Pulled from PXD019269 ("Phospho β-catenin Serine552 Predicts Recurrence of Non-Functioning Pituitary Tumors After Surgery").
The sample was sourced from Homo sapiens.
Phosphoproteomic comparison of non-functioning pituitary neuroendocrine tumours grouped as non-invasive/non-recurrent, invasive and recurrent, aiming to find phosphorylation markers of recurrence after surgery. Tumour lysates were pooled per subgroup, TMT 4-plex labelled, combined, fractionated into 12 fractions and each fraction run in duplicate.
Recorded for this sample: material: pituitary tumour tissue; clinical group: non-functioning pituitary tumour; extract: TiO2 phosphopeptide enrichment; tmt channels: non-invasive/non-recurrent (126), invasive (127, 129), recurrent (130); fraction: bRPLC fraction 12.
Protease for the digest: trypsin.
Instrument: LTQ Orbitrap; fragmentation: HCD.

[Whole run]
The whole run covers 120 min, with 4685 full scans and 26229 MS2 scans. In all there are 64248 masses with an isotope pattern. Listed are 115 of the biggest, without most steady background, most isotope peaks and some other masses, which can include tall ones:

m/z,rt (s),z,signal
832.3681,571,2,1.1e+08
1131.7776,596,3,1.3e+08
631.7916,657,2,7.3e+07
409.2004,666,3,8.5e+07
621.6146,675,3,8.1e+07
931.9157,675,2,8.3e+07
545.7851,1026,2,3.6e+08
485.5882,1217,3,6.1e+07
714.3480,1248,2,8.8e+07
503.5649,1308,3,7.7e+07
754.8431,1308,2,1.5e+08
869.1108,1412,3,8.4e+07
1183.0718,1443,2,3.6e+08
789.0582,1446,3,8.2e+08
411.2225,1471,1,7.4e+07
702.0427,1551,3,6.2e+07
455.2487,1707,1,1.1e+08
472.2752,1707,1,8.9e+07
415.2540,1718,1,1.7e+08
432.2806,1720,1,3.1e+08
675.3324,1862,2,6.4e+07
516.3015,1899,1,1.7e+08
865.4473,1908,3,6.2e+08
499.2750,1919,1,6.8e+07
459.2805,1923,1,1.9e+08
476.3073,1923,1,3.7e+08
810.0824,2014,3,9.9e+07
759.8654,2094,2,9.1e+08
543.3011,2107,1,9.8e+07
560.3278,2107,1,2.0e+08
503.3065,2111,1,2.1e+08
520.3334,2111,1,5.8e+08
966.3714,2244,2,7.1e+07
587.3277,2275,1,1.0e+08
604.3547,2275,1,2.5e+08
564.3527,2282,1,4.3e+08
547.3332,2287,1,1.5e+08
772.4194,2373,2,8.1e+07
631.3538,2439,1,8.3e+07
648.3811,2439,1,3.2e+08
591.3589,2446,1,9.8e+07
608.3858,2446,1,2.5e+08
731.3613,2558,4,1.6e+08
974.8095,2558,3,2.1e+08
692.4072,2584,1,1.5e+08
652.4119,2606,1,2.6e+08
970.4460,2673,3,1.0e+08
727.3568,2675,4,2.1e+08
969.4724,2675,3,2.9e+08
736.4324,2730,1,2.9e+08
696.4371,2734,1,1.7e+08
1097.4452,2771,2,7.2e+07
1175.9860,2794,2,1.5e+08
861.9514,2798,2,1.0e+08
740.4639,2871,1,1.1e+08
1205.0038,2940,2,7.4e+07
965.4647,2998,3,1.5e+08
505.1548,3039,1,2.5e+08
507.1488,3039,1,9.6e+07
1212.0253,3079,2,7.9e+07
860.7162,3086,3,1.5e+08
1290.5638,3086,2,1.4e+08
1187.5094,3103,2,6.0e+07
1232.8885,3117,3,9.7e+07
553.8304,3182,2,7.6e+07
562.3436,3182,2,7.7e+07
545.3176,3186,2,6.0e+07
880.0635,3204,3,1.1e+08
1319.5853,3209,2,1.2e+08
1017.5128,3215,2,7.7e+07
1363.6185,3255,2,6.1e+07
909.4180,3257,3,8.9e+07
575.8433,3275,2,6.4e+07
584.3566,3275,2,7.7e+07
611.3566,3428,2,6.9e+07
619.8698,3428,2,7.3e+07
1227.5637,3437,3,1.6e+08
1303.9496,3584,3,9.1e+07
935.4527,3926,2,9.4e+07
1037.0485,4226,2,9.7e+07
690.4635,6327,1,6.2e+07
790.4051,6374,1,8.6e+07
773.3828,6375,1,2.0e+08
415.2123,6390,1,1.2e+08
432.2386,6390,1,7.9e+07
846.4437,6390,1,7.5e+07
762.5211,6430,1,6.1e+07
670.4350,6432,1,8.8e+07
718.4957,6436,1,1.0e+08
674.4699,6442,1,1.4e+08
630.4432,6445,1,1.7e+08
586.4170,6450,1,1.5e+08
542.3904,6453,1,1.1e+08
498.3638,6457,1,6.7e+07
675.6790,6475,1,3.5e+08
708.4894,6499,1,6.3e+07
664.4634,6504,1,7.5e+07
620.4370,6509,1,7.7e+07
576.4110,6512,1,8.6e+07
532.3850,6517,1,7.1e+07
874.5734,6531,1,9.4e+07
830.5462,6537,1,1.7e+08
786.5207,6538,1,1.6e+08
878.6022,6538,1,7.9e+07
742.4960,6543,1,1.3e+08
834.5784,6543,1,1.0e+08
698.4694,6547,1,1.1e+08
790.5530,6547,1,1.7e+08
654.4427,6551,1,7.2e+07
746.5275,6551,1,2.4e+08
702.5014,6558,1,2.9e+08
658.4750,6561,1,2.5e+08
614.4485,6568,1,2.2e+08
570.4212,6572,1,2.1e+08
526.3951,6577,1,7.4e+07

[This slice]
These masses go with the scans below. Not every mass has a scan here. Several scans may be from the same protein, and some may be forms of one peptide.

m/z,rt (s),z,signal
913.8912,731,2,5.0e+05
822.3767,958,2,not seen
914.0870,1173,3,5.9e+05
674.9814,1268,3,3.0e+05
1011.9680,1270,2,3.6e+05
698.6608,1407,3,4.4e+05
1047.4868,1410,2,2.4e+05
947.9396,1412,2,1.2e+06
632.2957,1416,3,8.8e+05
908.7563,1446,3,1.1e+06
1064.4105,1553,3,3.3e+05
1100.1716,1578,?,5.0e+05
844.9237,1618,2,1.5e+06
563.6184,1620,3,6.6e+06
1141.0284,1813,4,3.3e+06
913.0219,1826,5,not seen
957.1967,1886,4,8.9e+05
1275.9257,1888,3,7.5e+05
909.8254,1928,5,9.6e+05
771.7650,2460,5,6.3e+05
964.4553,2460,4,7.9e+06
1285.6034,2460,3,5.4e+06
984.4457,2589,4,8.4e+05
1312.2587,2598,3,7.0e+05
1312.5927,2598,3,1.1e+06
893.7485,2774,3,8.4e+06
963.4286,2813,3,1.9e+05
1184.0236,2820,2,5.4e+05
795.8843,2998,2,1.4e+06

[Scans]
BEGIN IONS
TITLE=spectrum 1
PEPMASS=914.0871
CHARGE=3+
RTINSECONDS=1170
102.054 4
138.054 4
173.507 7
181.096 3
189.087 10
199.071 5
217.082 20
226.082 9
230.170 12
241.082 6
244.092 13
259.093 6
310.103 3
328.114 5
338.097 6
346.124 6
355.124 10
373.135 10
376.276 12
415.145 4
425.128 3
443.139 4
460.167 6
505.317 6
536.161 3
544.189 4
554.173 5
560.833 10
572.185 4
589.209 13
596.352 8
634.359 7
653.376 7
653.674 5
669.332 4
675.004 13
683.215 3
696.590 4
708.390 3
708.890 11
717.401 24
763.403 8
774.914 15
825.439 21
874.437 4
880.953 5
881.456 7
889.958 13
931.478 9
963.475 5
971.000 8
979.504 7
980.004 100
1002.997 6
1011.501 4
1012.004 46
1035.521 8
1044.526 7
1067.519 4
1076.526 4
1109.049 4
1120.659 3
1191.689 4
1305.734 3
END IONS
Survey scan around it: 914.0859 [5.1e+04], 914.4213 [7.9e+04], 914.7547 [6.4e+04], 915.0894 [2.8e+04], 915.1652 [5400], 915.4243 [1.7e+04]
Interpretation: SEENEEPM(ox)ETDQNAK(tmt)EEEK(tmt) - 90% / SEENEEP(ox)METDQNAK(tmt)EEEK(tmt) - 5%
Too few site-determining ions to place the modification firmly.
Marked peaks (best match):
ion	m/z
imm. E	102.05
a(2)	189.09
b(2)-18	199.07
b(2)	217.08
internal EN-18	226.08
cleaved tag	230.17
internal EE-18	241.08
internal EN	244.09
internal EE	259.09
b(3)-18	328.11
b(3)	346.12
internal EEN-18	355.12
internal EEN	373.14
y(1)	376.28
b(4)-17	443.14
b(4)	460.17
y(2)	505.32
y(5)(2+)	560.83
b(5)-17	572.19
b(5)	589.21
y(6)(2+)	596.35
y(3)	634.36
y(7)(2+)	653.38
y(8)-18(2+)	708.39
y(8)-17(2+)	708.89
y(8)(2+)	717.40
y(4)	763.40
y(9)(2+)	774.91
y(10)(2+)	825.44
y(11)-18(2+)	880.95
y(11)-18(2+) 13C	881.46
y(11)(2+)	889.96
y(12)-64(2+)	931.48
y(12)(2+)	963.48
y(13)-64(2+)	980.00
y(13)-18(2+)	1003.00
y(13)(2+)	1012.00
y(14)-64(2+)	1044.53
y(14)-18(2+)	1067.52
y(14)(2+)	1076.53
y(5)	1120.66
y(6)	1191.69
y(7)	1305.73

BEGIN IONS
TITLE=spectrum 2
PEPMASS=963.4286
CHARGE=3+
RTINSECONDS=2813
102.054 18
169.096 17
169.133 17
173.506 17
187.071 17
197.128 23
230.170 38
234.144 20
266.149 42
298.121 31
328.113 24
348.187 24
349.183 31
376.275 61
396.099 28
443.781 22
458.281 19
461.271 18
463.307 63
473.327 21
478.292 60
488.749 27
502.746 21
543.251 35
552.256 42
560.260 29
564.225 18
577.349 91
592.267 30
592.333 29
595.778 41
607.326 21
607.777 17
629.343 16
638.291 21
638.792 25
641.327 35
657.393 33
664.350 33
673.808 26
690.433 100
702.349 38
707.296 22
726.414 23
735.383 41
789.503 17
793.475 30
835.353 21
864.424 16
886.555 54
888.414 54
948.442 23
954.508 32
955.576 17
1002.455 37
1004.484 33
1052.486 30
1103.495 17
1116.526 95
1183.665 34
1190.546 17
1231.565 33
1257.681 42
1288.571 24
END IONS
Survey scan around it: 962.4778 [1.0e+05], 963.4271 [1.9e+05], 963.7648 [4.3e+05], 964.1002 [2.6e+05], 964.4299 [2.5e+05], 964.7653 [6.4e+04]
Interpretation: (tmt)-GTEFAES(ph)ADAALQGDPALQDAGDSSR - 99%
Marked peaks:
ion	m/z
imm. E	102.05
cleaved tag	230.17
y(3)	349.18
y(6)	592.27
y(12)-17(2+)	607.78
b(4)	664.35
y(7)	707.30
b(5)	735.38
y(8)	835.35
b(6)	864.42
y(9)	948.44
y(10)-17	1002.46
b(8)-98	1004.48
y(11)	1116.53
b(10)-98	1190.55
y(12)	1231.57
y(13)	1288.57

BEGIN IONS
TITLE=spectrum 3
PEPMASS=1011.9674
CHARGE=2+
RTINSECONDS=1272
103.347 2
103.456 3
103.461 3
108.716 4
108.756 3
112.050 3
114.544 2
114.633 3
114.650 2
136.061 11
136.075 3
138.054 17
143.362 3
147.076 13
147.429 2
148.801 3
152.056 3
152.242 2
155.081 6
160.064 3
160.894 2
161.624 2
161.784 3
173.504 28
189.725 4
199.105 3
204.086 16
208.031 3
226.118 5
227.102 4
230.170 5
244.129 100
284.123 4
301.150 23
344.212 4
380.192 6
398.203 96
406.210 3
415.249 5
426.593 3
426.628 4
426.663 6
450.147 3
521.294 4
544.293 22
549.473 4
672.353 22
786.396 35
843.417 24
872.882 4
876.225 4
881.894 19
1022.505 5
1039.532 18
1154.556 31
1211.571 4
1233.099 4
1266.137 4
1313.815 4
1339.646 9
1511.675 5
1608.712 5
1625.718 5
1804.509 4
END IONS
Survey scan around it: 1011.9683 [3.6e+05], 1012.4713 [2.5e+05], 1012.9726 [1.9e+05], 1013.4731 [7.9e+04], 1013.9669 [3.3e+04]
Interpretation: (tmt)-NAEQNGPVDGQGDNPGPQ - 99%
Marked peaks:
ion	m/z
y(1)	147.08
internal GP	155.08
y(2)-18	226.12
y(2)-17	227.10
cleaved tag	230.17
y(2)	244.13
y(3)-17	284.12
y(3)	301.15
b(1)	344.21
y(4)-18	380.19
y(4)	398.20
b(2)	415.25
b(3)	544.29
b(4)	672.35
b(5)	786.40
b(6)	843.42
b(8)-17	1022.51
b(8)	1039.53
b(9)	1154.56
b(10)	1211.57
b(11)	1339.65
b(13)	1511.68
y(16)	1608.71
b(14)	1625.72

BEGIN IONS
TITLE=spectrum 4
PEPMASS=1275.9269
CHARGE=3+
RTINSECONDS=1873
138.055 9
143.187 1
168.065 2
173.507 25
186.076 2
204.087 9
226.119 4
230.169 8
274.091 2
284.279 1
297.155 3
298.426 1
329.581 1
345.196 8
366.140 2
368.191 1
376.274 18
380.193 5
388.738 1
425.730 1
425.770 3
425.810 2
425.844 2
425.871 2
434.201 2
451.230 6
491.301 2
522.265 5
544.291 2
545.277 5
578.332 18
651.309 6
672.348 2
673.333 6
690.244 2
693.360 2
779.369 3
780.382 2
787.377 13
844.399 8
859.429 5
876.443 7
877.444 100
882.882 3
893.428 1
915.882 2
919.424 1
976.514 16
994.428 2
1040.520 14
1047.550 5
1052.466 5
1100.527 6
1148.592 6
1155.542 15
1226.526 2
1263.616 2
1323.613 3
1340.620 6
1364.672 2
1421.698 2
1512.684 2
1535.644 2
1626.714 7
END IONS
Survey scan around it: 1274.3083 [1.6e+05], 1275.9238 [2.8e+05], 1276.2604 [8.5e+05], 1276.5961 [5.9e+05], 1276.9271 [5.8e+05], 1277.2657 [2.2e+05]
Interpretation: (tmt)-N(deam)AEQNGPVDGQGDNPGPQAAEQGTDTAVPSDSDK(tmt) - 90% / (tmt)-NAEQN(deam)GPVDGQGDNPGPQAAEQGTDTAVPSDSDK(tmt) - 5%
Too few site-determining ions to place the modification firmly.
Marked peaks (best match):
ion	m/z
internal PQ	226.12
cleaved tag	230.17
internal PQA	297.16
b(1)	345.20
internal NGPV	368.19
y(1)	376.27
internal PGPQ	380.19
internal PGPQA	451.23
y(2)	491.30
internal PGPQAA	522.27
b(3)	545.28
y(3)	578.33
b(4)	673.33
y(4)	693.36
b(5)	787.38
b(6)	844.40
y(6)-18	859.43
y(6)	877.44
y(7)	976.51
b(8)	1040.52
y(8)	1047.55
y(20)(2+)	1100.53
y(9)	1148.59
b(9)	1155.54
y(10)	1263.62
b(11)	1340.62
y(11)	1364.67
y(12)	1421.70
b(13)	1512.68
b(14)	1626.71

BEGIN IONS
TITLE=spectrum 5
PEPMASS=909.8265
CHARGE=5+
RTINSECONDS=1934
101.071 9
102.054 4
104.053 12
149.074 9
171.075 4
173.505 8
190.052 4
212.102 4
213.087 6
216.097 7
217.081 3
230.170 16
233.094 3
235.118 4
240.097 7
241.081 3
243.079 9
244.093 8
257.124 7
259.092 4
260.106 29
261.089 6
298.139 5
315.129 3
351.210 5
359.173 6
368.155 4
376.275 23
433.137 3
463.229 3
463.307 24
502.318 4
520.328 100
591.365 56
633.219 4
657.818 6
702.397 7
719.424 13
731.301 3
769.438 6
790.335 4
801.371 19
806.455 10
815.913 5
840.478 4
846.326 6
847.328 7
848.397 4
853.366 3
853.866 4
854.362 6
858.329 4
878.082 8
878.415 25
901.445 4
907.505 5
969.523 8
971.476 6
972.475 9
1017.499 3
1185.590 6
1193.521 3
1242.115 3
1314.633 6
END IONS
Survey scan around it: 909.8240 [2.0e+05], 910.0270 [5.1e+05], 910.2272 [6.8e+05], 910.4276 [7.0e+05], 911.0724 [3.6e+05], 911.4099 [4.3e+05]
Interpretation: MQVDQEEPHVEEQQQQTPAENK(tmt)AESEEMETSQAGSK(tmt) - 90%
Marked peaks:
ion	m/z
imm. Q	101.07
imm. E	102.05
imm. M	104.05
internal SQ	216.10
internal ES	217.08
cleaved tag	230.17
internal EM-28	233.09
internal PH	235.12
internal EE-18	241.08
b(2)-17	243.08
internal DQ	244.09
internal QQ	257.12
internal EE	259.09
b(2)	260.11
internal EM	261.09
internal PAE	298.14
internal AEN	315.13
y(5)-18(2+)	351.21
b(3)	359.17
y(1)	376.28
internal EPHV	463.23
y(2)	463.31
y(3)-18	502.32
y(3)	520.33
y(4)	591.37
y(5)-17	702.40
y(5)	719.42
b(6)	731.30
internal PAENK(tmt)	769.44
b(13)(2+)	790.34
y(6)	806.46
internal PAENK(tmt)A	840.48
b(14)(2+)	854.36
y(7)	907.51
b(10)	1193.52

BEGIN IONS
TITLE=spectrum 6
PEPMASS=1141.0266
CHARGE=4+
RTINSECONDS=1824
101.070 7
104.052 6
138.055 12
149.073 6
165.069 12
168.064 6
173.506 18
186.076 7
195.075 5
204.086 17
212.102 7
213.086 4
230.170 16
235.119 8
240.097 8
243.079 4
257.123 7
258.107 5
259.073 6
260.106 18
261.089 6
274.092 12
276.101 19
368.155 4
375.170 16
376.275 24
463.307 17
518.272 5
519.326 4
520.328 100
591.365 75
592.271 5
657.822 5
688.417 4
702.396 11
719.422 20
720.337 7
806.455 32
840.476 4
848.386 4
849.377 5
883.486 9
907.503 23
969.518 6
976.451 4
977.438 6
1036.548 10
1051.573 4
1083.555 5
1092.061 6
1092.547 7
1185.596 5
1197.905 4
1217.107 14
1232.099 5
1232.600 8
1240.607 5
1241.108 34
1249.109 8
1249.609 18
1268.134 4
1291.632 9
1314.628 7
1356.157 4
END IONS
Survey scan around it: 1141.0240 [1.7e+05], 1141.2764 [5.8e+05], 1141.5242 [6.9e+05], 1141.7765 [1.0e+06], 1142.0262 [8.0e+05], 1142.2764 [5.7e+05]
Relative to scan 5, the neutral mass is about 15.98 Da heavier. The peaks in common include that scan's y(1), y(2), y(3), y(4), y(5), y(6) and y(7).
Interpretation: M(ox)QVDQEEPHVEEQQQQTPAENK(tmt)AESEEMETSQAGSK(tmt) - 85%
Marked peaks:
ion	m/z
imm. Q	101.07
imm. M	104.05
b(2)-64	212.10
cleaved tag	230.17
internal PH	235.12
internal QE-18	240.10
internal EM-18	243.08
internal QQ	257.12
internal QE	258.11
b(2)-17	259.07
internal EM	261.09
b(2)	276.10
b(3)	375.17
y(1)	376.28
y(2)	463.31
y(3)	520.33
y(4)	591.37
internal PHVEE	592.27
y(5)-17	702.40
y(5)	719.42
y(6)	806.46
internal PAENK(tmt)A	840.48
y(14)-17(2+)	848.39
y(7)	907.50
y(8)	1036.55
y(16)(2+)	1092.55
y(19)-18(2+)	1232.10
y(19)-17(2+)	1232.60
y(19)(2+)	1241.11
y(20)(2+)	1291.63

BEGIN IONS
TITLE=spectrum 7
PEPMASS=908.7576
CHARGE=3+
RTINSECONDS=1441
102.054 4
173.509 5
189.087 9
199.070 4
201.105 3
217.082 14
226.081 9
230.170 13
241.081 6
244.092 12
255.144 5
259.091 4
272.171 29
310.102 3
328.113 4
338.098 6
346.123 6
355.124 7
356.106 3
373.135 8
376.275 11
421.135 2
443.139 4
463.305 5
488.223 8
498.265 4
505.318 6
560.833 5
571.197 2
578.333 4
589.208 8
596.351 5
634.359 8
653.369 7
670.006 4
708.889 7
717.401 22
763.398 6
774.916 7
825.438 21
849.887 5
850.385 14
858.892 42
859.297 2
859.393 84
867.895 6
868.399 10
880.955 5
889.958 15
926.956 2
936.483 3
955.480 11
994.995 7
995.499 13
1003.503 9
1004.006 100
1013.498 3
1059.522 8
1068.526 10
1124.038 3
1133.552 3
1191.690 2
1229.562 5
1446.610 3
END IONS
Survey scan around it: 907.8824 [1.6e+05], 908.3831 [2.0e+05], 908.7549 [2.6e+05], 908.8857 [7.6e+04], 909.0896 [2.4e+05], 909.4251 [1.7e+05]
Compared with scan 1, the neutral mass is about 15.99 Da lighter. Shared peaks include scan 1's y(5)(2+), y(6), y(6)(2+), y(7)(2+), y(8)(2+), y(9)(2+), y(10)(2+) and y(11)(2+). Moved by the same mass, divided by the ion's charge: that scan's y(12)(2+) to 955.48, y(13)(2+) to 1004.01, y(14)(2+) to 1068.53.
Interpretation: SEENEEPMETDQNAK(tmt)EEEK(tmt) - 99%
Marked peaks:
ion	m/z
imm. E	102.05
a(2)	189.09
b(2)-18	199.07
b(2)	217.08
internal EN-18	226.08
cleaved tag	230.17
internal EE-18	241.08
internal EN	244.09
internal EE	259.09
b(3)-18	328.11
b(3)	346.12
internal EEN-18	355.12
internal EEN	373.14
y(1)	376.28
b(4)-17	443.14
y(2)	505.32
y(5)(2+)	560.83
b(5)-18	571.20
b(5)	589.21
y(6)(2+)	596.35
y(3)	634.36
y(7)(2+)	653.37
y(8)-17(2+)	708.89
y(8)(2+)	717.40
y(4)	763.40
y(9)(2+)	774.92
y(10)(2+)	825.44
y(11)-18(2+)	880.96
y(11)(2+)	889.96
y(12)(2+)	955.48
y(13)-18(2+)	995.00
y(13)-17(2+)	995.50
y(13)(2+)	1004.01
y(14)-18(2+)	1059.52
y(14)(2+)	1068.53
y(15)-18(2+)	1124.04
y(6)	1191.69

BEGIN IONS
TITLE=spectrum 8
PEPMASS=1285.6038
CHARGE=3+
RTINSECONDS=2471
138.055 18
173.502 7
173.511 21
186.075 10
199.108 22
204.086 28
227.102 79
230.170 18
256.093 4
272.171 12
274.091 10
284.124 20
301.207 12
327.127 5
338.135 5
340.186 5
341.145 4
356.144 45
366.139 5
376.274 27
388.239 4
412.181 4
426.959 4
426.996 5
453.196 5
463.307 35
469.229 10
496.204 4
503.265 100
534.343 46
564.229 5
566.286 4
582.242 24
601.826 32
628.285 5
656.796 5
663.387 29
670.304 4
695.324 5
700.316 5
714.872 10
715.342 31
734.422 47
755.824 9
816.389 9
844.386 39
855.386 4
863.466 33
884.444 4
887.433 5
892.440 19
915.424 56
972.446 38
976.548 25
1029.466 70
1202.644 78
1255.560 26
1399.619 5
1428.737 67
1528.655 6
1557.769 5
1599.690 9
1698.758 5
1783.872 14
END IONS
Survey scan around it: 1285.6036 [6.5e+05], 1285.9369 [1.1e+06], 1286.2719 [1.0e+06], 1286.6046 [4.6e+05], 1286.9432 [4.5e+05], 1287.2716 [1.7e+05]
Interpretation: (tmt)-ASDPDEAGGPEGSEAVQSGTPEEPEPELEAEASK(tmt) - 99%
Marked peaks:
ion	m/z
internal TP	199.11
internal PE	227.10
cleaved tag	230.17
internal GPE	284.12
b(1)	301.21
internal PEE-18	338.14
internal PEL	340.19
internal GGPE	341.15
internal PEE	356.14
y(1)	376.27
b(2)	388.24
internal PEEP	453.20
y(2)	463.31
internal EPEL	469.23
b(3)	503.27
y(3)	534.34
internal PEEPE	582.24
y(9)(2+)	601.83
y(4)	663.39
internal PEPELE	695.32
y(11)(2+)	714.87
b(5)	715.34
y(5)	734.42
a(6)	816.39
b(6)	844.39
y(6)	863.47
a(7)	887.43
y(14)(2+)	892.44
b(7)	915.42
b(8)	972.45
y(7)	976.55
b(9)	1029.47
y(9)	1202.64
b(11)	1255.56
b(13)	1399.62
y(11)	1428.74
b(14)	1528.66
y(12)	1557.77
b(15)	1599.69
b(16)	1698.76
y(14)	1783.87

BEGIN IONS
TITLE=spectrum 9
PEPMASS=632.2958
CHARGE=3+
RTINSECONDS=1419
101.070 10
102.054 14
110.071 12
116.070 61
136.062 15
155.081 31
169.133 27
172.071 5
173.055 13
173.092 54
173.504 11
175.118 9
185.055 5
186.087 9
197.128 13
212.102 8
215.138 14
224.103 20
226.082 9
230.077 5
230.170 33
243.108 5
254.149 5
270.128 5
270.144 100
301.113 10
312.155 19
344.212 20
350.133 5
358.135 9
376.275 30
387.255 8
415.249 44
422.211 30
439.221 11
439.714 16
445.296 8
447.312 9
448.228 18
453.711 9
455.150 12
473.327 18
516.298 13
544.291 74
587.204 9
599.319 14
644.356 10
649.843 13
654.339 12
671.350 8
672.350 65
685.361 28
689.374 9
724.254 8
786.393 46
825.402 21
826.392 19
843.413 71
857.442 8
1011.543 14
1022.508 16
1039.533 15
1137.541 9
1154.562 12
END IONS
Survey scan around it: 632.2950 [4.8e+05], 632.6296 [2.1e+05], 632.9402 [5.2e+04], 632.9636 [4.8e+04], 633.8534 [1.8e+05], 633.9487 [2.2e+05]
Compared with scan 3, the neutral mass is about 128.05 Da lighter. Recurring here: scan 3's b(1), b(2), b(3), b(4), b(5), b(6), b(8) and b(9). Shifted by that mass: scan 3's y(2) to 116.07 (y(1) here), y(3) to 173.09 (y(2) here), y(4) to 270.14 (y(3) here).
Interpretation: (tmt)-NAEQNGPVDGQGDNPGP - 99%
Marked peaks:
ion	m/z
imm. Q	101.07
imm. E	102.05
y(1)	116.07
y(2)-18	155.08
internal PV-28	169.13
internal NG	172.07
internal DG	173.06
y(2)	173.09
internal GQ	186.09
internal PV	197.13
internal NP	212.10
internal DN	230.08
cleaved tag	230.17
internal QN	243.11
internal GPV	254.15
y(3)	270.14
internal DGQ	301.11
internal PVD	312.16
b(1)	344.21
internal DGQG	358.14
a(2)	387.26
b(2)	415.25
a(3)	516.30
b(3)	544.29
a(4)	644.36
b(4)-18	654.34
b(4)	672.35
b(5)	786.39
b(6)-18	825.40
b(6)-17	826.39
b(6)	843.41
a(8)	1011.54
b(8)-17	1022.51
b(8)	1039.53
b(9)-17	1137.54
b(9)	1154.56

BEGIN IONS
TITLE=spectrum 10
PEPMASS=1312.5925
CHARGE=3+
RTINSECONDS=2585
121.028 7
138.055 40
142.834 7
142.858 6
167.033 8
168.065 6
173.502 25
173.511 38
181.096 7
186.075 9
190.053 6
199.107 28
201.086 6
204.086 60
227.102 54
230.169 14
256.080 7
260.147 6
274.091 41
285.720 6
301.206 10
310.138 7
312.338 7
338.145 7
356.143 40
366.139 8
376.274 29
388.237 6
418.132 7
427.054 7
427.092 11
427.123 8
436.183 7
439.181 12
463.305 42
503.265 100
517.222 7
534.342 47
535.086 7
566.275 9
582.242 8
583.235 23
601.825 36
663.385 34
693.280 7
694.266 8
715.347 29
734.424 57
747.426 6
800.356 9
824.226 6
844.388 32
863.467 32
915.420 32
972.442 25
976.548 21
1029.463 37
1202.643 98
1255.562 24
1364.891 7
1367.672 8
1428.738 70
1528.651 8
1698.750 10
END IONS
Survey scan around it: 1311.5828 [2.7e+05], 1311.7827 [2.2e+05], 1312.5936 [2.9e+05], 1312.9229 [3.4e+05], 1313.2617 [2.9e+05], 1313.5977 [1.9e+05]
Interpretation: (tmt)-ASDPDEAGGPEGSEAVQSGT(ph)PEEPEPELEAEASK(tmt) selected as M+1 - 65% / (tmt)-ASDPDEAGGPEGSEAVQS(ph)GTPEEPEPELEAEASK(tmt) selected as M+1 - 30%
Too few site-determining ions to place the modification firmly.
Marked peaks (best match):
ion	m/z
internal PE-28	199.11
internal EA	201.09
internal PE	227.10
cleaved tag	230.17
b(1)	301.21
internal PEE	356.14
y(1)	376.27
b(2)	388.24
y(2)	463.31
b(3)	503.27
y(3)	534.34
internal PEEPE	582.24
y(9)(2+)	601.83
y(4)	663.39
b(5)	715.35
y(5)	734.42
b(6)	844.39
y(6)	863.47
b(7)	915.42
b(8)	972.44
y(7)	976.55
b(9)	1029.46
y(9)	1202.64
b(11)	1255.56
y(11)	1428.74
b(14)	1528.65
b(16)	1698.75

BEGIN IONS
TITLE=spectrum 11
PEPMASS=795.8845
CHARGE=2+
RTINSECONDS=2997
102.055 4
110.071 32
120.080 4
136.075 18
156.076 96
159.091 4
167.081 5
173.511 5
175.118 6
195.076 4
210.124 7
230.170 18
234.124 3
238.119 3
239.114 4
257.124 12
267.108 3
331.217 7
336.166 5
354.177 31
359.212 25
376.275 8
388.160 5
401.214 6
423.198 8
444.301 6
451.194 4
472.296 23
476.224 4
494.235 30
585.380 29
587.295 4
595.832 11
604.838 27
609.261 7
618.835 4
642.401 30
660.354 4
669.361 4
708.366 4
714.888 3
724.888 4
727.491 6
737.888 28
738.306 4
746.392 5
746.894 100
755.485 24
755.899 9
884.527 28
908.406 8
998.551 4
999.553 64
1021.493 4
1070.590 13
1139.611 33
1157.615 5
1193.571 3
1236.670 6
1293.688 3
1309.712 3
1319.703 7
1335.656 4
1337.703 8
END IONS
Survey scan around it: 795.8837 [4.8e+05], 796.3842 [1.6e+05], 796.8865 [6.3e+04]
Interpretation: (tmt)-ELLGLEDAS(ph)PTH - 99%
Marked peaks:
ion	m/z
imm. E	102.06
imm. H	110.07
y(1)	156.08
cleaved tag	230.17
y(2)-18	239.11
y(2)	257.12
a(1)	331.22
y(3)-18	336.17
y(3)	354.18
b(1)	359.21
y(4)-98	423.20
a(2)	444.30
b(2)	472.30
y(5)-98	494.24
b(3)	585.38
y(6)-98	609.26
b(4)	642.40
a(5)	727.49
y(7)-98	738.31
precursor-98(2+)	746.89
b(5)	755.49
b(6)	884.53
y(9)-98	908.41
b(7)	999.55
y(10)-98	1021.49
b(8)	1070.59
b(9)-98	1139.61
b(10)-98	1236.67
b(11)-98	1337.70

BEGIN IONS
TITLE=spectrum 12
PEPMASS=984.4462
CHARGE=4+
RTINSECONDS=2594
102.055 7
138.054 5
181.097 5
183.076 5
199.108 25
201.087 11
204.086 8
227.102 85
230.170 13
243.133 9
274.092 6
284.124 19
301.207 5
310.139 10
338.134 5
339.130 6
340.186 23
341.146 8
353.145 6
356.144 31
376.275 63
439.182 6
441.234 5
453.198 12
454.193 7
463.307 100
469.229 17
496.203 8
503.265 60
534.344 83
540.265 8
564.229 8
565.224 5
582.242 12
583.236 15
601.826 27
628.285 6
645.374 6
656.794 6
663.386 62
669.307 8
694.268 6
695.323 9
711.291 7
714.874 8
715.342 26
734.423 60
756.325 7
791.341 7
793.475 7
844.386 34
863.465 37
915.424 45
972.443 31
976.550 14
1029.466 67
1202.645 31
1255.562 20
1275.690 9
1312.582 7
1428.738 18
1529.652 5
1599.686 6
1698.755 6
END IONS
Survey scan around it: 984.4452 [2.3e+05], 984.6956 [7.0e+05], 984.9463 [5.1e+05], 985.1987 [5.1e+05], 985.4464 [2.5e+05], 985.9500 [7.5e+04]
Against scan 8, the neutral mass is about 79.97 Da heavier. Recurring here: that scan's y(4), y(5), y(6), y(7), y(9), y(9)(2+), y(11) and y(11)(2+).
Interpretation: (tmt)-ASDPDEAGGPEGSEAVQSGT(ph)PEEPEPELEAEASK(tmt) - 55% / (tmt)-ASDPDEAGGPEGSEAVQS(ph)GTPEEPEPELEAEASK(tmt) - 40%
Too few site-determining ions to place the modification firmly.
Marked peaks (best match):
ion	m/z
imm. E	102.06
internal EA-18	183.08
internal PE-28	199.11
internal EA	201.09
internal PE	227.10
cleaved tag	230.17
internal EL	243.13
internal GPE	284.12
b(1)	301.21
internal PEE-18	338.13
internal PEL	340.19
internal GGPE	341.15
internal PEE	356.14
y(1)	376.28
internal PEEP	453.20
y(2)	463.31
internal EPEL	469.23
b(3)	503.27
y(3)	534.34
internal PELEA	540.27
internal PEEPE	582.24
y(9)(2+)	601.83
y(4)-18	645.37
y(4)	663.39
internal PELEAE	669.31
internal PEPELE	695.32
y(11)(2+)	714.87
b(5)	715.34
y(5)	734.42
b(6)	844.39
y(6)	863.47
b(7)	915.42
b(8)	972.44
y(7)	976.55
b(9)	1029.47
y(9)	1202.65
b(11)	1255.56
b(12)	1312.58
y(11)	1428.74
b(15)	1599.69
b(16)	1698.76

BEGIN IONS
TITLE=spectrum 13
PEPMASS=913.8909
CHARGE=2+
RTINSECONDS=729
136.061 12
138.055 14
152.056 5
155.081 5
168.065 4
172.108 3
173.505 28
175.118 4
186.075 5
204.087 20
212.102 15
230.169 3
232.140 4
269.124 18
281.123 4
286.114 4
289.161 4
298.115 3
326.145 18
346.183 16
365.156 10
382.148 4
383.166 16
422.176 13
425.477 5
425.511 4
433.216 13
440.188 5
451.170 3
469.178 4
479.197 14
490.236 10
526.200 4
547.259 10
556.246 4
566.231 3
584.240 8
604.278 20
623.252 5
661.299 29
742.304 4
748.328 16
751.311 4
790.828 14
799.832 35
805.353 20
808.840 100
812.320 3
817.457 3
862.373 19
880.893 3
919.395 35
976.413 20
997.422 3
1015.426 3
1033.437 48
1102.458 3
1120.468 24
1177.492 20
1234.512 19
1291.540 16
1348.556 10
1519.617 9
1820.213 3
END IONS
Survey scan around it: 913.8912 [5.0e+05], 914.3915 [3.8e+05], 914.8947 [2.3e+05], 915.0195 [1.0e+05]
Interpretation: (tmt)-EY(ph)RT(ph)LGGGGGGGSGGR - 90%
Marked peaks:
ion	m/z
y(1)	175.12
cleaved tag	230.17
y(2)	232.14
y(3)	289.16
y(5)	433.22
y(6)	490.24
y(7)	547.26
y(8)	604.28
y(9)	661.30

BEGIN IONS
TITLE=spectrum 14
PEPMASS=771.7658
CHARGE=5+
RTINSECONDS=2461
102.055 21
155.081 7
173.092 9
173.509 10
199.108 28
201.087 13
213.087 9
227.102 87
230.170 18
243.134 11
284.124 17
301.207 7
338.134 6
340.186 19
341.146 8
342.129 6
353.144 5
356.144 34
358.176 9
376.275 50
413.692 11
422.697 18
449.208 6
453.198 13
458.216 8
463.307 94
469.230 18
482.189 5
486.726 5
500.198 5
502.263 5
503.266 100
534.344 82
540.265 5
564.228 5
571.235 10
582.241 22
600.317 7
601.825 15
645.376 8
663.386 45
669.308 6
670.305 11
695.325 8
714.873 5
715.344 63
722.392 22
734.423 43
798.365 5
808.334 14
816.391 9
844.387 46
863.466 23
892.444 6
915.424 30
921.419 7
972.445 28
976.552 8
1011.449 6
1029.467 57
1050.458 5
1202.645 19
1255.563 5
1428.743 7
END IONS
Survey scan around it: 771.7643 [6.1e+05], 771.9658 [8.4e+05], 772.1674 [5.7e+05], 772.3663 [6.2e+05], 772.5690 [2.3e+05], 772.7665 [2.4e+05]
The same neutral mass as scan 8, at another charge and at about the same time. Shared peaks include that scan's y(5), y(6), y(7), y(9), y(9)(2+), y(11), y(11)(2+) and y(14)(2+).
Interpretation: (tmt)-ASDPDEAGGPEGSEAVQSGTPEEPEPELEAEASK(tmt) - 99%
Marked peaks:
ion	m/z
imm. E	102.06
internal GP	155.08
internal EA-28	173.09
internal TP	199.11
internal EA	201.09
internal DP	213.09
internal PE	227.10
cleaved tag	230.17
internal EL	243.13
internal GPE	284.12
b(1)	301.21
internal PEE-18	338.13
internal PEL	340.19
internal GGPE	341.15
internal PDE	342.13
internal PEE	356.14
y(1)	376.28
internal PEEP	453.20
y(2)	463.31
internal EPEL	469.23
internal PEGSE	500.20
b(3)	503.27
y(3)	534.34
internal PELEA	540.27
internal PEGSEA	571.24
internal PEEPE	582.24
b(4)	600.32
y(9)(2+)	601.83
y(4)-18	645.38
y(4)	663.39
internal PELEAE	669.31
internal PEPELE	695.33
y(11)(2+)	714.87
b(5)	715.34
y(5)	734.42
a(6)	816.39
b(6)	844.39
y(6)	863.47
y(14)(2+)	892.44
b(7)	915.42
b(8)	972.45
y(7)	976.55
b(9)-18	1011.45
b(9)	1029.47
y(9)	1202.65
b(11)	1255.56
y(11)	1428.74

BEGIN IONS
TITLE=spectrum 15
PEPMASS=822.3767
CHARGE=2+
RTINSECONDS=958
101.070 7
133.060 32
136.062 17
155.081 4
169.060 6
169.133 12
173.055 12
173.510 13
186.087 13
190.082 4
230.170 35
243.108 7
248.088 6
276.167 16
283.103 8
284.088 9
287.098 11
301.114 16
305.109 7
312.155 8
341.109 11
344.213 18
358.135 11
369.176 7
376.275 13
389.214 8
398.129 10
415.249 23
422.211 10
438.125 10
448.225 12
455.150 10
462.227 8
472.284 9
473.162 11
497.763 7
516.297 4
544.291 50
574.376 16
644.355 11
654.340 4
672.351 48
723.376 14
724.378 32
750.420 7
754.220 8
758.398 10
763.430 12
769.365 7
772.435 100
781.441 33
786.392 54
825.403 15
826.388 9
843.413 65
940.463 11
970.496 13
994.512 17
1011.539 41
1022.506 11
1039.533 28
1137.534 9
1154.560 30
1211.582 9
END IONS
Against scan 9, the neutral mass is about 251.13 Da lighter. Shared peaks include scan 9's b(1), b(2), b(3), b(4), b(5), b(6), b(8) and b(9).
Interpretation: (tmt)-NAEQNGPVDGQGDN - 99%
Marked peaks:
ion	m/z
imm. Q	101.07
y(1)	133.06
internal GP	155.08
internal DG	173.06
internal GQ	186.09
cleaved tag	230.17
internal QN	243.11
y(2)	248.09
y(3)-18	287.10
internal DGQ	301.11
y(3)	305.11
internal PVD	312.16
b(1)	344.21
internal DGQG	358.14
internal GPVD	369.18
b(2)	415.25
y(5)-17	473.16
a(3)	516.30
b(3)	544.29
a(4)	644.36
b(4)-18	654.34
b(4)	672.35
a(5)	758.40
b(5)-17	769.37
b(5)	786.39
b(6)-18	825.40
b(6)-17	826.39
b(6)	843.41
b(7)	940.46
a(8)	1011.54
b(8)-17	1022.51
b(8)	1039.53
b(9)-17	1137.53
b(9)	1154.56
b(10)	1211.58

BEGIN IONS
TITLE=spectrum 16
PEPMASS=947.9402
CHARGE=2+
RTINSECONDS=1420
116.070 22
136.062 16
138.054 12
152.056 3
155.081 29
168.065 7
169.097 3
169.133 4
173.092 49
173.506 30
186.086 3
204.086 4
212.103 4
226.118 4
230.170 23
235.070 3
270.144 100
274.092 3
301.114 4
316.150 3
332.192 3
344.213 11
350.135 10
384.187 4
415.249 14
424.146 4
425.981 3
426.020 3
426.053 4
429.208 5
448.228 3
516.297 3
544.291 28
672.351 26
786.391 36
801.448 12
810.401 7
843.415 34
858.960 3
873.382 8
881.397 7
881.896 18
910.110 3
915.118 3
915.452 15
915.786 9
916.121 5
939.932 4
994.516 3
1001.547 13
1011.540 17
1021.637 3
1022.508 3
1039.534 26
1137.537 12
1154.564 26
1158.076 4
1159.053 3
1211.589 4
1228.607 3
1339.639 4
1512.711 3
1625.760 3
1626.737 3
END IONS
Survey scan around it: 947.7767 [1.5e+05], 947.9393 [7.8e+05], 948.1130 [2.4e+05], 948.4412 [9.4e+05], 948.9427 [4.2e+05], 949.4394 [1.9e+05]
The same neutral mass as scan 9, in a different charge state and at about the same time. The peaks in common include scan 9's b(4), b(5), b(6), b(8), b(9), y(1), y(2) and y(3).
Interpretation: (tmt)-NAEQNGPVDGQGDNPGP - 99%
Marked peaks:
ion	m/z
y(1)	116.07
y(2)-18	155.08
y(2)	173.09
internal GQ	186.09
internal NP	212.10
cleaved tag	230.17
y(3)	270.14
internal DGQ	301.11
b(1)	344.21
y(4)	384.19
b(2)	415.25
a(3)	516.30
b(3)	544.29
b(4)	672.35
b(5)	786.39
b(6)	843.42
a(8)	1011.54
b(8)-17	1022.51
b(8)	1039.53
b(9)-17	1137.54
b(9)	1154.56
b(10)	1211.59
b(11)	1339.64

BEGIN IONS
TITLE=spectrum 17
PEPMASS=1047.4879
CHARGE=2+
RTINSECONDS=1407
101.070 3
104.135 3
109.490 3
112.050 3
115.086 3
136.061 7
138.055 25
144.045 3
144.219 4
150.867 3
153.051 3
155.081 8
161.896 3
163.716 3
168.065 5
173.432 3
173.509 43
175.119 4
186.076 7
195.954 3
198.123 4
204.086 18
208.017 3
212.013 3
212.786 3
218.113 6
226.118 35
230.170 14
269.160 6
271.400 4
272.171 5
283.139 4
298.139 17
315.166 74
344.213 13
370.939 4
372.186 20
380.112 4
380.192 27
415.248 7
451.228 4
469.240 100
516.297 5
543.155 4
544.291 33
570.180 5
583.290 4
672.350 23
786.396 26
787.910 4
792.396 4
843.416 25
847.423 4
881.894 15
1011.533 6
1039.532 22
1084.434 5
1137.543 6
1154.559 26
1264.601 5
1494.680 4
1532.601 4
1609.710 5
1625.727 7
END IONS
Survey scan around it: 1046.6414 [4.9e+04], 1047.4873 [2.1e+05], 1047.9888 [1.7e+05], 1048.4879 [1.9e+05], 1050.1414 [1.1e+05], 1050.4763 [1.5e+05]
Relative to scan 3, the neutral mass is about 71.04 Da heavier. Shared peaks include that scan's b(2), b(3), b(4), b(5), b(6), b(8), b(9) and b(14). Shifted by that mass: that scan's y(1) to 218.11 (y(2) here), y(2) to 315.17 (y(3) here), y(3) to 372.19 (y(4) here), y(4) to 469.24 (y(5) here).
Interpretation: (tmt)-NAEQNGPVDGQGDNPGPQA - 99%
Marked peaks:
ion	m/z
imm. Q	101.07
internal GP	155.08
internal PQ-28	198.12
y(2)	218.11
internal PQ	226.12
cleaved tag	230.17
internal GPQ	283.14
y(3)-17	298.14
y(3)	315.17
b(1)	344.21
y(4)	372.19
internal PGPQ	380.19
b(2)	415.25
y(5)	469.24
a(3)	516.30
b(3)	544.29
y(6)	583.29
b(4)	672.35
b(5)	786.40
b(6)	843.42
a(8)	1011.53
b(8)	1039.53
b(9)-17	1137.54
b(9)	1154.56
b(13)-17	1494.68
b(14)	1625.73

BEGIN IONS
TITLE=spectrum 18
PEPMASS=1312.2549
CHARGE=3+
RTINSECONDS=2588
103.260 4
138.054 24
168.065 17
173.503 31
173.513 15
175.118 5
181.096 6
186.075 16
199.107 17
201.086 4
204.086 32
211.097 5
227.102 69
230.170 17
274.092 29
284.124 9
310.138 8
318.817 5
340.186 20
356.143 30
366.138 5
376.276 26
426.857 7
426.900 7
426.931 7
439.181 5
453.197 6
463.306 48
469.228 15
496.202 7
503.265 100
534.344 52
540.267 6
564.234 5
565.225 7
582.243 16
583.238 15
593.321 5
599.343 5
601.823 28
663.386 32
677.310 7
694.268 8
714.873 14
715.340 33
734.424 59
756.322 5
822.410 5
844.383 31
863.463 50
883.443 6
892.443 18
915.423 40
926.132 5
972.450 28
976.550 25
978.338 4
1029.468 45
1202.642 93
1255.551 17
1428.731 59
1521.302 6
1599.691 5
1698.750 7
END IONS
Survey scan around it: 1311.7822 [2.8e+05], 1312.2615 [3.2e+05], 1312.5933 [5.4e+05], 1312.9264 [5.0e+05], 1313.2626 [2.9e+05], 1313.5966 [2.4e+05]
Relative to scan 14, this peptide measures about 79.95 Da heavier. Shared peaks include scan 14's y(5), y(6), y(7), y(9), y(9)(2+), y(11), y(11)(2+) and y(14)(2+).
Interpretation: (tmt)-ASDPDEAGGPEGSEAVQSGT(ph)PEEPEPELEAEASK(tmt) - 55% / (tmt)-ASDPDEAGGPEGSEAVQS(ph)GTPEEPEPELEAEASK(tmt) - 40%
Too few site-determining ions to place the modification firmly.
Marked peaks (best match):
ion	m/z
internal PE-28	199.11
internal EA	201.09
internal PE	227.10
cleaved tag	230.17
internal GPE	284.12
internal PEL	340.19
internal PEE	356.14
y(1)	376.28
internal PEEP	453.20
y(2)	463.31
internal EPEL	469.23
b(3)	503.27
y(3)	534.34
internal PELEA	540.27
internal PEEPE	582.24
y(9)(2+)	601.82
y(4)	663.39
y(11)(2+)	714.87
b(5)	715.34
y(5)	734.42
b(6)	844.38
y(6)	863.46
y(14)-18(2+)	883.44
y(14)(2+)	892.44
b(7)	915.42
b(8)	972.45
y(7)	976.55
b(9)	1029.47
y(9)	1202.64
b(11)	1255.55
y(11)	1428.73
b(15)	1599.69
b(16)	1698.75

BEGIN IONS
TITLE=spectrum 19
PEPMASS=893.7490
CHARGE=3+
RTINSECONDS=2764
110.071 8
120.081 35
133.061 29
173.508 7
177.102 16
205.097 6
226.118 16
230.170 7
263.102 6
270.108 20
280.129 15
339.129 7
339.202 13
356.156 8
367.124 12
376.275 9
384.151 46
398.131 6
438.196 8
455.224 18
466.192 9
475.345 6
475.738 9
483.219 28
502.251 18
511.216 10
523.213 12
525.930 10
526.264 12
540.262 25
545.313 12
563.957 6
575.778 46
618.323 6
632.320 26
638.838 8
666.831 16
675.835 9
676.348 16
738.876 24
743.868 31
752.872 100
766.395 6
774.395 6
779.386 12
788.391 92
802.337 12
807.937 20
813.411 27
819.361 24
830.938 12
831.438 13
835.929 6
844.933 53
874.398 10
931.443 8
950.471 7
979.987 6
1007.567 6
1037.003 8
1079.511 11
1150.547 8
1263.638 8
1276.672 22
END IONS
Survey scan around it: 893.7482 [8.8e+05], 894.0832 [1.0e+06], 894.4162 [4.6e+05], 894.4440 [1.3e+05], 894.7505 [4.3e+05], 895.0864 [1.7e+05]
Interpretation: (tmt)-SMHNVTHNLEEDEEEVT(ph)K(tmt) - 60%
Marked peaks:
ion	m/z
imm. H	110.07
cleaved tag	230.17
y(1)	376.28
y(2)-17	540.26
b(8)(2+)	575.78
b(9)(2+)	632.32
b(13)-18(2+)	874.40
b(8)	1150.55
b(9)	1263.64

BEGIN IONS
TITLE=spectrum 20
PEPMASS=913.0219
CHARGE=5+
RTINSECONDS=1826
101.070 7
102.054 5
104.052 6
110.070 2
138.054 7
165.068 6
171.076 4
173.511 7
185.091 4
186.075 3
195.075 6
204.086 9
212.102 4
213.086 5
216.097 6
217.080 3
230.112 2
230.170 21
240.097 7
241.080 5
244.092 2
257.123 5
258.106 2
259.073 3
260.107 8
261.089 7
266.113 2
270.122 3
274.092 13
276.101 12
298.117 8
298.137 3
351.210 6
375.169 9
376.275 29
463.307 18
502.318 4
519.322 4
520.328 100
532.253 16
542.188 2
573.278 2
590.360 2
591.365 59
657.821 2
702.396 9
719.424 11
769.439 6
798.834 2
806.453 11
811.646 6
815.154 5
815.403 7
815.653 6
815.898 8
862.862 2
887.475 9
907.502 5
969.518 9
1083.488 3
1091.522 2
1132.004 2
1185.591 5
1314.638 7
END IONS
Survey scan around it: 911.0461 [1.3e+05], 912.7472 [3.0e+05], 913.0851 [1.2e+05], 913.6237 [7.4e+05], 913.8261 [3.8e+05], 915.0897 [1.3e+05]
Same neutral mass as scan 6, at another charge and at about the same time. The peaks in common include scan 6's b(3), y(1), y(2), y(3), y(4), y(5), y(6) and y(7).
Interpretation: M(ox)QVDQEEPHVEEQQQQTPAENK(tmt)AESEEMETSQAGSK(tmt) - 85%
Marked peaks:
ion	m/z
imm. Q	101.07
imm. E	102.05
imm. M	104.05
imm. H	110.07
b(2)-64	212.10
internal SQ	216.10
internal ES	217.08
internal QT	230.11
cleaved tag	230.17
internal QE-18	240.10
internal DQ	244.09
internal QQ	257.12
internal QE	258.11
b(2)-17	259.07
internal EM	261.09
b(2)	276.10
internal PAE	298.14
y(5)-18(2+)	351.21
b(3)	375.17
y(1)	376.28
y(2)	463.31
y(3)-18	502.32
y(3)	520.33
y(4)	591.37
y(5)-17	702.40
y(5)	719.42
internal PAENK(tmt)	769.44
y(6)	806.45
y(7)	907.50

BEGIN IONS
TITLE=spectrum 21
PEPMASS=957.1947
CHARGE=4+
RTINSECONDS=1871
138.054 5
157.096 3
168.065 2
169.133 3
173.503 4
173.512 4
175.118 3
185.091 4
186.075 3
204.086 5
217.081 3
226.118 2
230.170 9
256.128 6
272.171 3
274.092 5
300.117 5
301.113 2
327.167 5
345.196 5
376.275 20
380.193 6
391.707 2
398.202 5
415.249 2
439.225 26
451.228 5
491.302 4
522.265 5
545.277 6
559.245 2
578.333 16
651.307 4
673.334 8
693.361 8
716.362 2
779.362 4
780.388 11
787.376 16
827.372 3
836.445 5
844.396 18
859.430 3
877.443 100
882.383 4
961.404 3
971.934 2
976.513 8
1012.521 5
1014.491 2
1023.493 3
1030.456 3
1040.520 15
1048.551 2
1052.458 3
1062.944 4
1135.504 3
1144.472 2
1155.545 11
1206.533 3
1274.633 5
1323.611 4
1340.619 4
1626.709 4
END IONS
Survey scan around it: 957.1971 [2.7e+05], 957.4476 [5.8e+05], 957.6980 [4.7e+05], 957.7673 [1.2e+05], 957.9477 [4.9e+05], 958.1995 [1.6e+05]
Same neutral mass as scan 4, in a different charge state and at about the same time. Shared peaks include that scan's b(11), b(14), y(1), y(2), y(3), y(4), y(6) and y(7).
Interpretation: (tmt)-N(deam)AEQNGPVDGQGDNPGPQAAEQGTDTAVPSDSDK(tmt) - 95%
Marked peaks:
ion	m/z
internal PS-28	157.10
internal PS	185.09
internal TD	217.08
internal PQ	226.12
cleaved tag	230.17
internal PSD	300.12
internal DGQ	301.11
b(1)	345.20
y(1)	376.28
internal PGPQ	380.19
y(6)(2+)	439.23
internal PGPQA	451.23
y(2)	491.30
internal PGPQAA	522.27
b(3)	545.28
y(3)	578.33
b(4)	673.33
y(4)	693.36
y(5)	780.39
b(5)	787.38
b(6)-17	827.37
b(6)	844.40
y(6)-18	859.43
y(6)	877.44
y(7)	976.51
a(8)	1012.52
y(18)-18(2+)	1014.49
y(18)(2+)	1023.49
b(8)	1040.52
b(9)	1155.55
b(11)	1340.62
b(14)	1626.71

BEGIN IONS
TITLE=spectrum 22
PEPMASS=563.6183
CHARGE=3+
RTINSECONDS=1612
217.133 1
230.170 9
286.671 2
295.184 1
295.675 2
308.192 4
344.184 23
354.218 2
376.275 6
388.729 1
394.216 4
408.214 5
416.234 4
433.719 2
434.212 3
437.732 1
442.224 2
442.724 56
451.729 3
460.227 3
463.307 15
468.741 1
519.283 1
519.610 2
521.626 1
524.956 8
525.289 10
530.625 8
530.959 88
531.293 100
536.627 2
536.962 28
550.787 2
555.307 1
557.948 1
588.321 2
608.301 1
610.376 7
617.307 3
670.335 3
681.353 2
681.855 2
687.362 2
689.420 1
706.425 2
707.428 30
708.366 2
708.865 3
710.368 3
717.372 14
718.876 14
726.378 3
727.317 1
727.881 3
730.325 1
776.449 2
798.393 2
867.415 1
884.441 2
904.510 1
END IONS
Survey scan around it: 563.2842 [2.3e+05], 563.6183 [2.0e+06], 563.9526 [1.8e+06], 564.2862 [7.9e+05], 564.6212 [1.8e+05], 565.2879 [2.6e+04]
Interpretation: (tmt)-ADRDQS(ph)PFSK(tmt) - 99%
Marked peaks:
ion	m/z
cleaved tag	230.17
b(3)(2+)	286.67
b(4)(2+)	344.18
y(4)(2+)	354.22
y(1)	376.28
y(5)-98(2+)	388.73
b(5)(2+)	408.21
b(2)	416.23
b(6)-98(2+)	442.72
y(2)	463.31
precursor-98(3+)	530.96
precursor-98(3+) 13C	531.29
b(3)-17	555.31
precursor-17(3+)	557.95
y(8)-98(2+)	588.32
b(9)-98(2+)	608.30
y(3)	610.38
b(4)-17	670.34
b(4)	687.36
y(4)-18	689.42
y(4)	707.43
y(5)-98	776.45
b(5)-17	798.39
b(6)-98	884.44
y(6)-98	904.51

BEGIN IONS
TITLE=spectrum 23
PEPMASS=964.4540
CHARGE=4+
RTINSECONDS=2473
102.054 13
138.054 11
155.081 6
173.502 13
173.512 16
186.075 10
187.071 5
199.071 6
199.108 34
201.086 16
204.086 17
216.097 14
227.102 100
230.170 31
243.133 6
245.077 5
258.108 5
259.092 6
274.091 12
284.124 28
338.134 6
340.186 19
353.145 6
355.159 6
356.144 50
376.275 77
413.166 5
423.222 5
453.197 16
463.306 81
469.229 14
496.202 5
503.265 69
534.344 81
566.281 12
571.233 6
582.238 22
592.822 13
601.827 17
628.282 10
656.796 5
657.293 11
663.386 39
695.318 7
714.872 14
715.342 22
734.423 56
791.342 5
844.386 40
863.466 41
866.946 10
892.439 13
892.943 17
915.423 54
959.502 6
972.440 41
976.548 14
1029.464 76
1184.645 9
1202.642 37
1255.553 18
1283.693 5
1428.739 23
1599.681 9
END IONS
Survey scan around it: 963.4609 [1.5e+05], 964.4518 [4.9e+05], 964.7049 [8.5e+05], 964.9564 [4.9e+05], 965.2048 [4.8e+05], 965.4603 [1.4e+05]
The same neutral mass as scan 8, in a different charge state and at about the same time. The peaks in common include scan 8's y(5), y(6), y(7), y(9), y(9)(2+), y(11), y(11)(2+) and y(14)(2+).
Interpretation: (tmt)-ASDPDEAGGPEGSEAVQSGTPEEPEPELEAEASK(tmt) - 99%
Marked peaks:
ion	m/z
imm. E	102.05
internal GP	155.08
internal EG	187.07
internal TP	199.11
internal EA	201.09
internal QS	216.10
internal PE	227.10
cleaved tag	230.17
internal EL	243.13
internal DE	245.08
internal EAG	258.11
internal EE	259.09
internal GPE	284.12
internal PEE-18	338.13
internal PEL	340.19
internal PEE	356.14
y(1)	376.28
internal PDEA	413.17
internal PEEP	453.20
y(2)	463.31
internal EPEL	469.23
b(3)	503.27
y(3)	534.34
internal PEPEL	566.28
internal PEGSEA	571.23
internal PEEPE	582.24
y(9)-18(2+)	592.82
y(9)(2+)	601.83
y(4)	663.39
internal PEPELE	695.32
y(11)(2+)	714.87
b(5)	715.34
y(5)	734.42
b(6)	844.39
y(6)	863.47
y(14)(2+)	892.44
y(14)(2+) 13C	892.94
b(7)	915.42
b(8)	972.44
y(7)	976.55
b(9)	1029.46
y(9)	1202.64
b(11)	1255.55
y(11)	1428.74
b(15)	1599.68

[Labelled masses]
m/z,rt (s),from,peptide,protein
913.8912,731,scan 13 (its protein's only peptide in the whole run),(tmt)-EY(ph)RT(ph)LGGGGGGGSGGR,SRCIN1 (rests on one peptide)
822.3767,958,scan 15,(tmt)-NAEQNGPVDGQGDN,HSPA4
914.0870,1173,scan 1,SEENEEPM(ox)ETDQNAK(tmt)EEEK(tmt) (site uncertain),HSPA4
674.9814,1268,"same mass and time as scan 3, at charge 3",(tmt)-NAEQNGPVDGQGDNPGPQ,HSPA4
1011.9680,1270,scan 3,(tmt)-NAEQNGPVDGQGDNPGPQ,HSPA4
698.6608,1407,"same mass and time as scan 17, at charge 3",(tmt)-NAEQNGPVDGQGDNPGPQA,HSPA4
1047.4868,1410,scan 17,(tmt)-NAEQNGPVDGQGDNPGPQA,HSPA4
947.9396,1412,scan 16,(tmt)-NAEQNGPVDGQGDNPGP,HSPA4
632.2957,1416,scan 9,(tmt)-NAEQNGPVDGQGDNPGP,HSPA4
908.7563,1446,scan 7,SEENEEPMETDQNAK(tmt)EEEK(tmt),HSPA4
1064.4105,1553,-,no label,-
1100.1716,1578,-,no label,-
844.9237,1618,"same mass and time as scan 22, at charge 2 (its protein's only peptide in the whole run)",(tmt)-ADRDQS(ph)PFSK(tmt),PPIG (rests on one peptide)
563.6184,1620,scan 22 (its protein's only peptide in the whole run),(tmt)-ADRDQS(ph)PFSK(tmt),PPIG (rests on one peptide)
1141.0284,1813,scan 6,M(ox)QVDQEEPHVEEQQQQTPAENK(tmt)AESEEMETSQAGSK(tmt),HSPA4
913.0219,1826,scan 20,M(ox)QVDQEEPHVEEQQQQTPAENK(tmt)AESEEMETSQAGSK(tmt),HSPA4
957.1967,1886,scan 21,(tmt)-N(deam)AEQNGPVDGQGDNPGPQAAEQGTDTAVPSDSDK(tmt),HSPA4
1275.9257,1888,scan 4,(tmt)-N(deam)AEQNGPVDGQGDNPGPQAAEQGTDTAVPSDSDK(tmt) (site uncertain),HSPA4
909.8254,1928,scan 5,MQVDQEEPHVEEQQQQTPAENK(tmt)AESEEMETSQAGSK(tmt),HSPA4
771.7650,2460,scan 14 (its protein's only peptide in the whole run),(tmt)-ASDPDEAGGPEGSEAVQSGTPEEPEPELEAEASK(tmt),NOL3 (rests on one peptide)
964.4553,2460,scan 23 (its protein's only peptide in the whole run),(tmt)-ASDPDEAGGPEGSEAVQSGTPEEPEPELEAEASK(tmt),NOL3 (rests on one peptide)
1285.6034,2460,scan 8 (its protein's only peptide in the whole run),(tmt)-ASDPDEAGGPEGSEAVQSGTPEEPEPELEAEASK(tmt),NOL3 (rests on one peptide)
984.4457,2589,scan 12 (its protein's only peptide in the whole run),(tmt)-ASDPDEAGGPEGSEAVQSGT(ph)PEEPEPELEAEASK(tmt) (site uncertain),NOL3 (rests on one peptide)
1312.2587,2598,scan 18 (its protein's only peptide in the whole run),(tmt)-ASDPDEAGGPEGSEAVQSGT(ph)PEEPEPELEAEASK(tmt) (site uncertain),NOL3 (rests on one peptide)
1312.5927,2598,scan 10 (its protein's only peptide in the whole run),(tmt)-ASDPDEAGGPEGSEAVQSGT(ph)PEEPEPELEAEASK(tmt) selected as M+1 (site uncertain),NOL3 (rests on one peptide)
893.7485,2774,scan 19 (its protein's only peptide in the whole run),(tmt)-SMHNVTHNLEEDEEEVT(ph)K(tmt) (uncertain),"FAM83B, if the peptide is right (rests on one peptide)"
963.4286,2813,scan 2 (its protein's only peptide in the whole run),(tmt)-GTEFAES(ph)ADAALQGDPALQDAGDSSR,GYPC (rests on one peptide)
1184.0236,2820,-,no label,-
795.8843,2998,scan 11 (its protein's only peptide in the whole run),(tmt)-ELLGLEDAS(ph)PTH,PGBD5 (rests on one peptide)

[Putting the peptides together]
- Scans 1, 3, 4, 5, 6, 7, 9, 15, 16, 17, 20 and 21: 7 peptides of Heat shock 70 kDa protein 4 (HSPA4, P34932). These scans cover residues 503-557 and 799-832 of its 840 residues.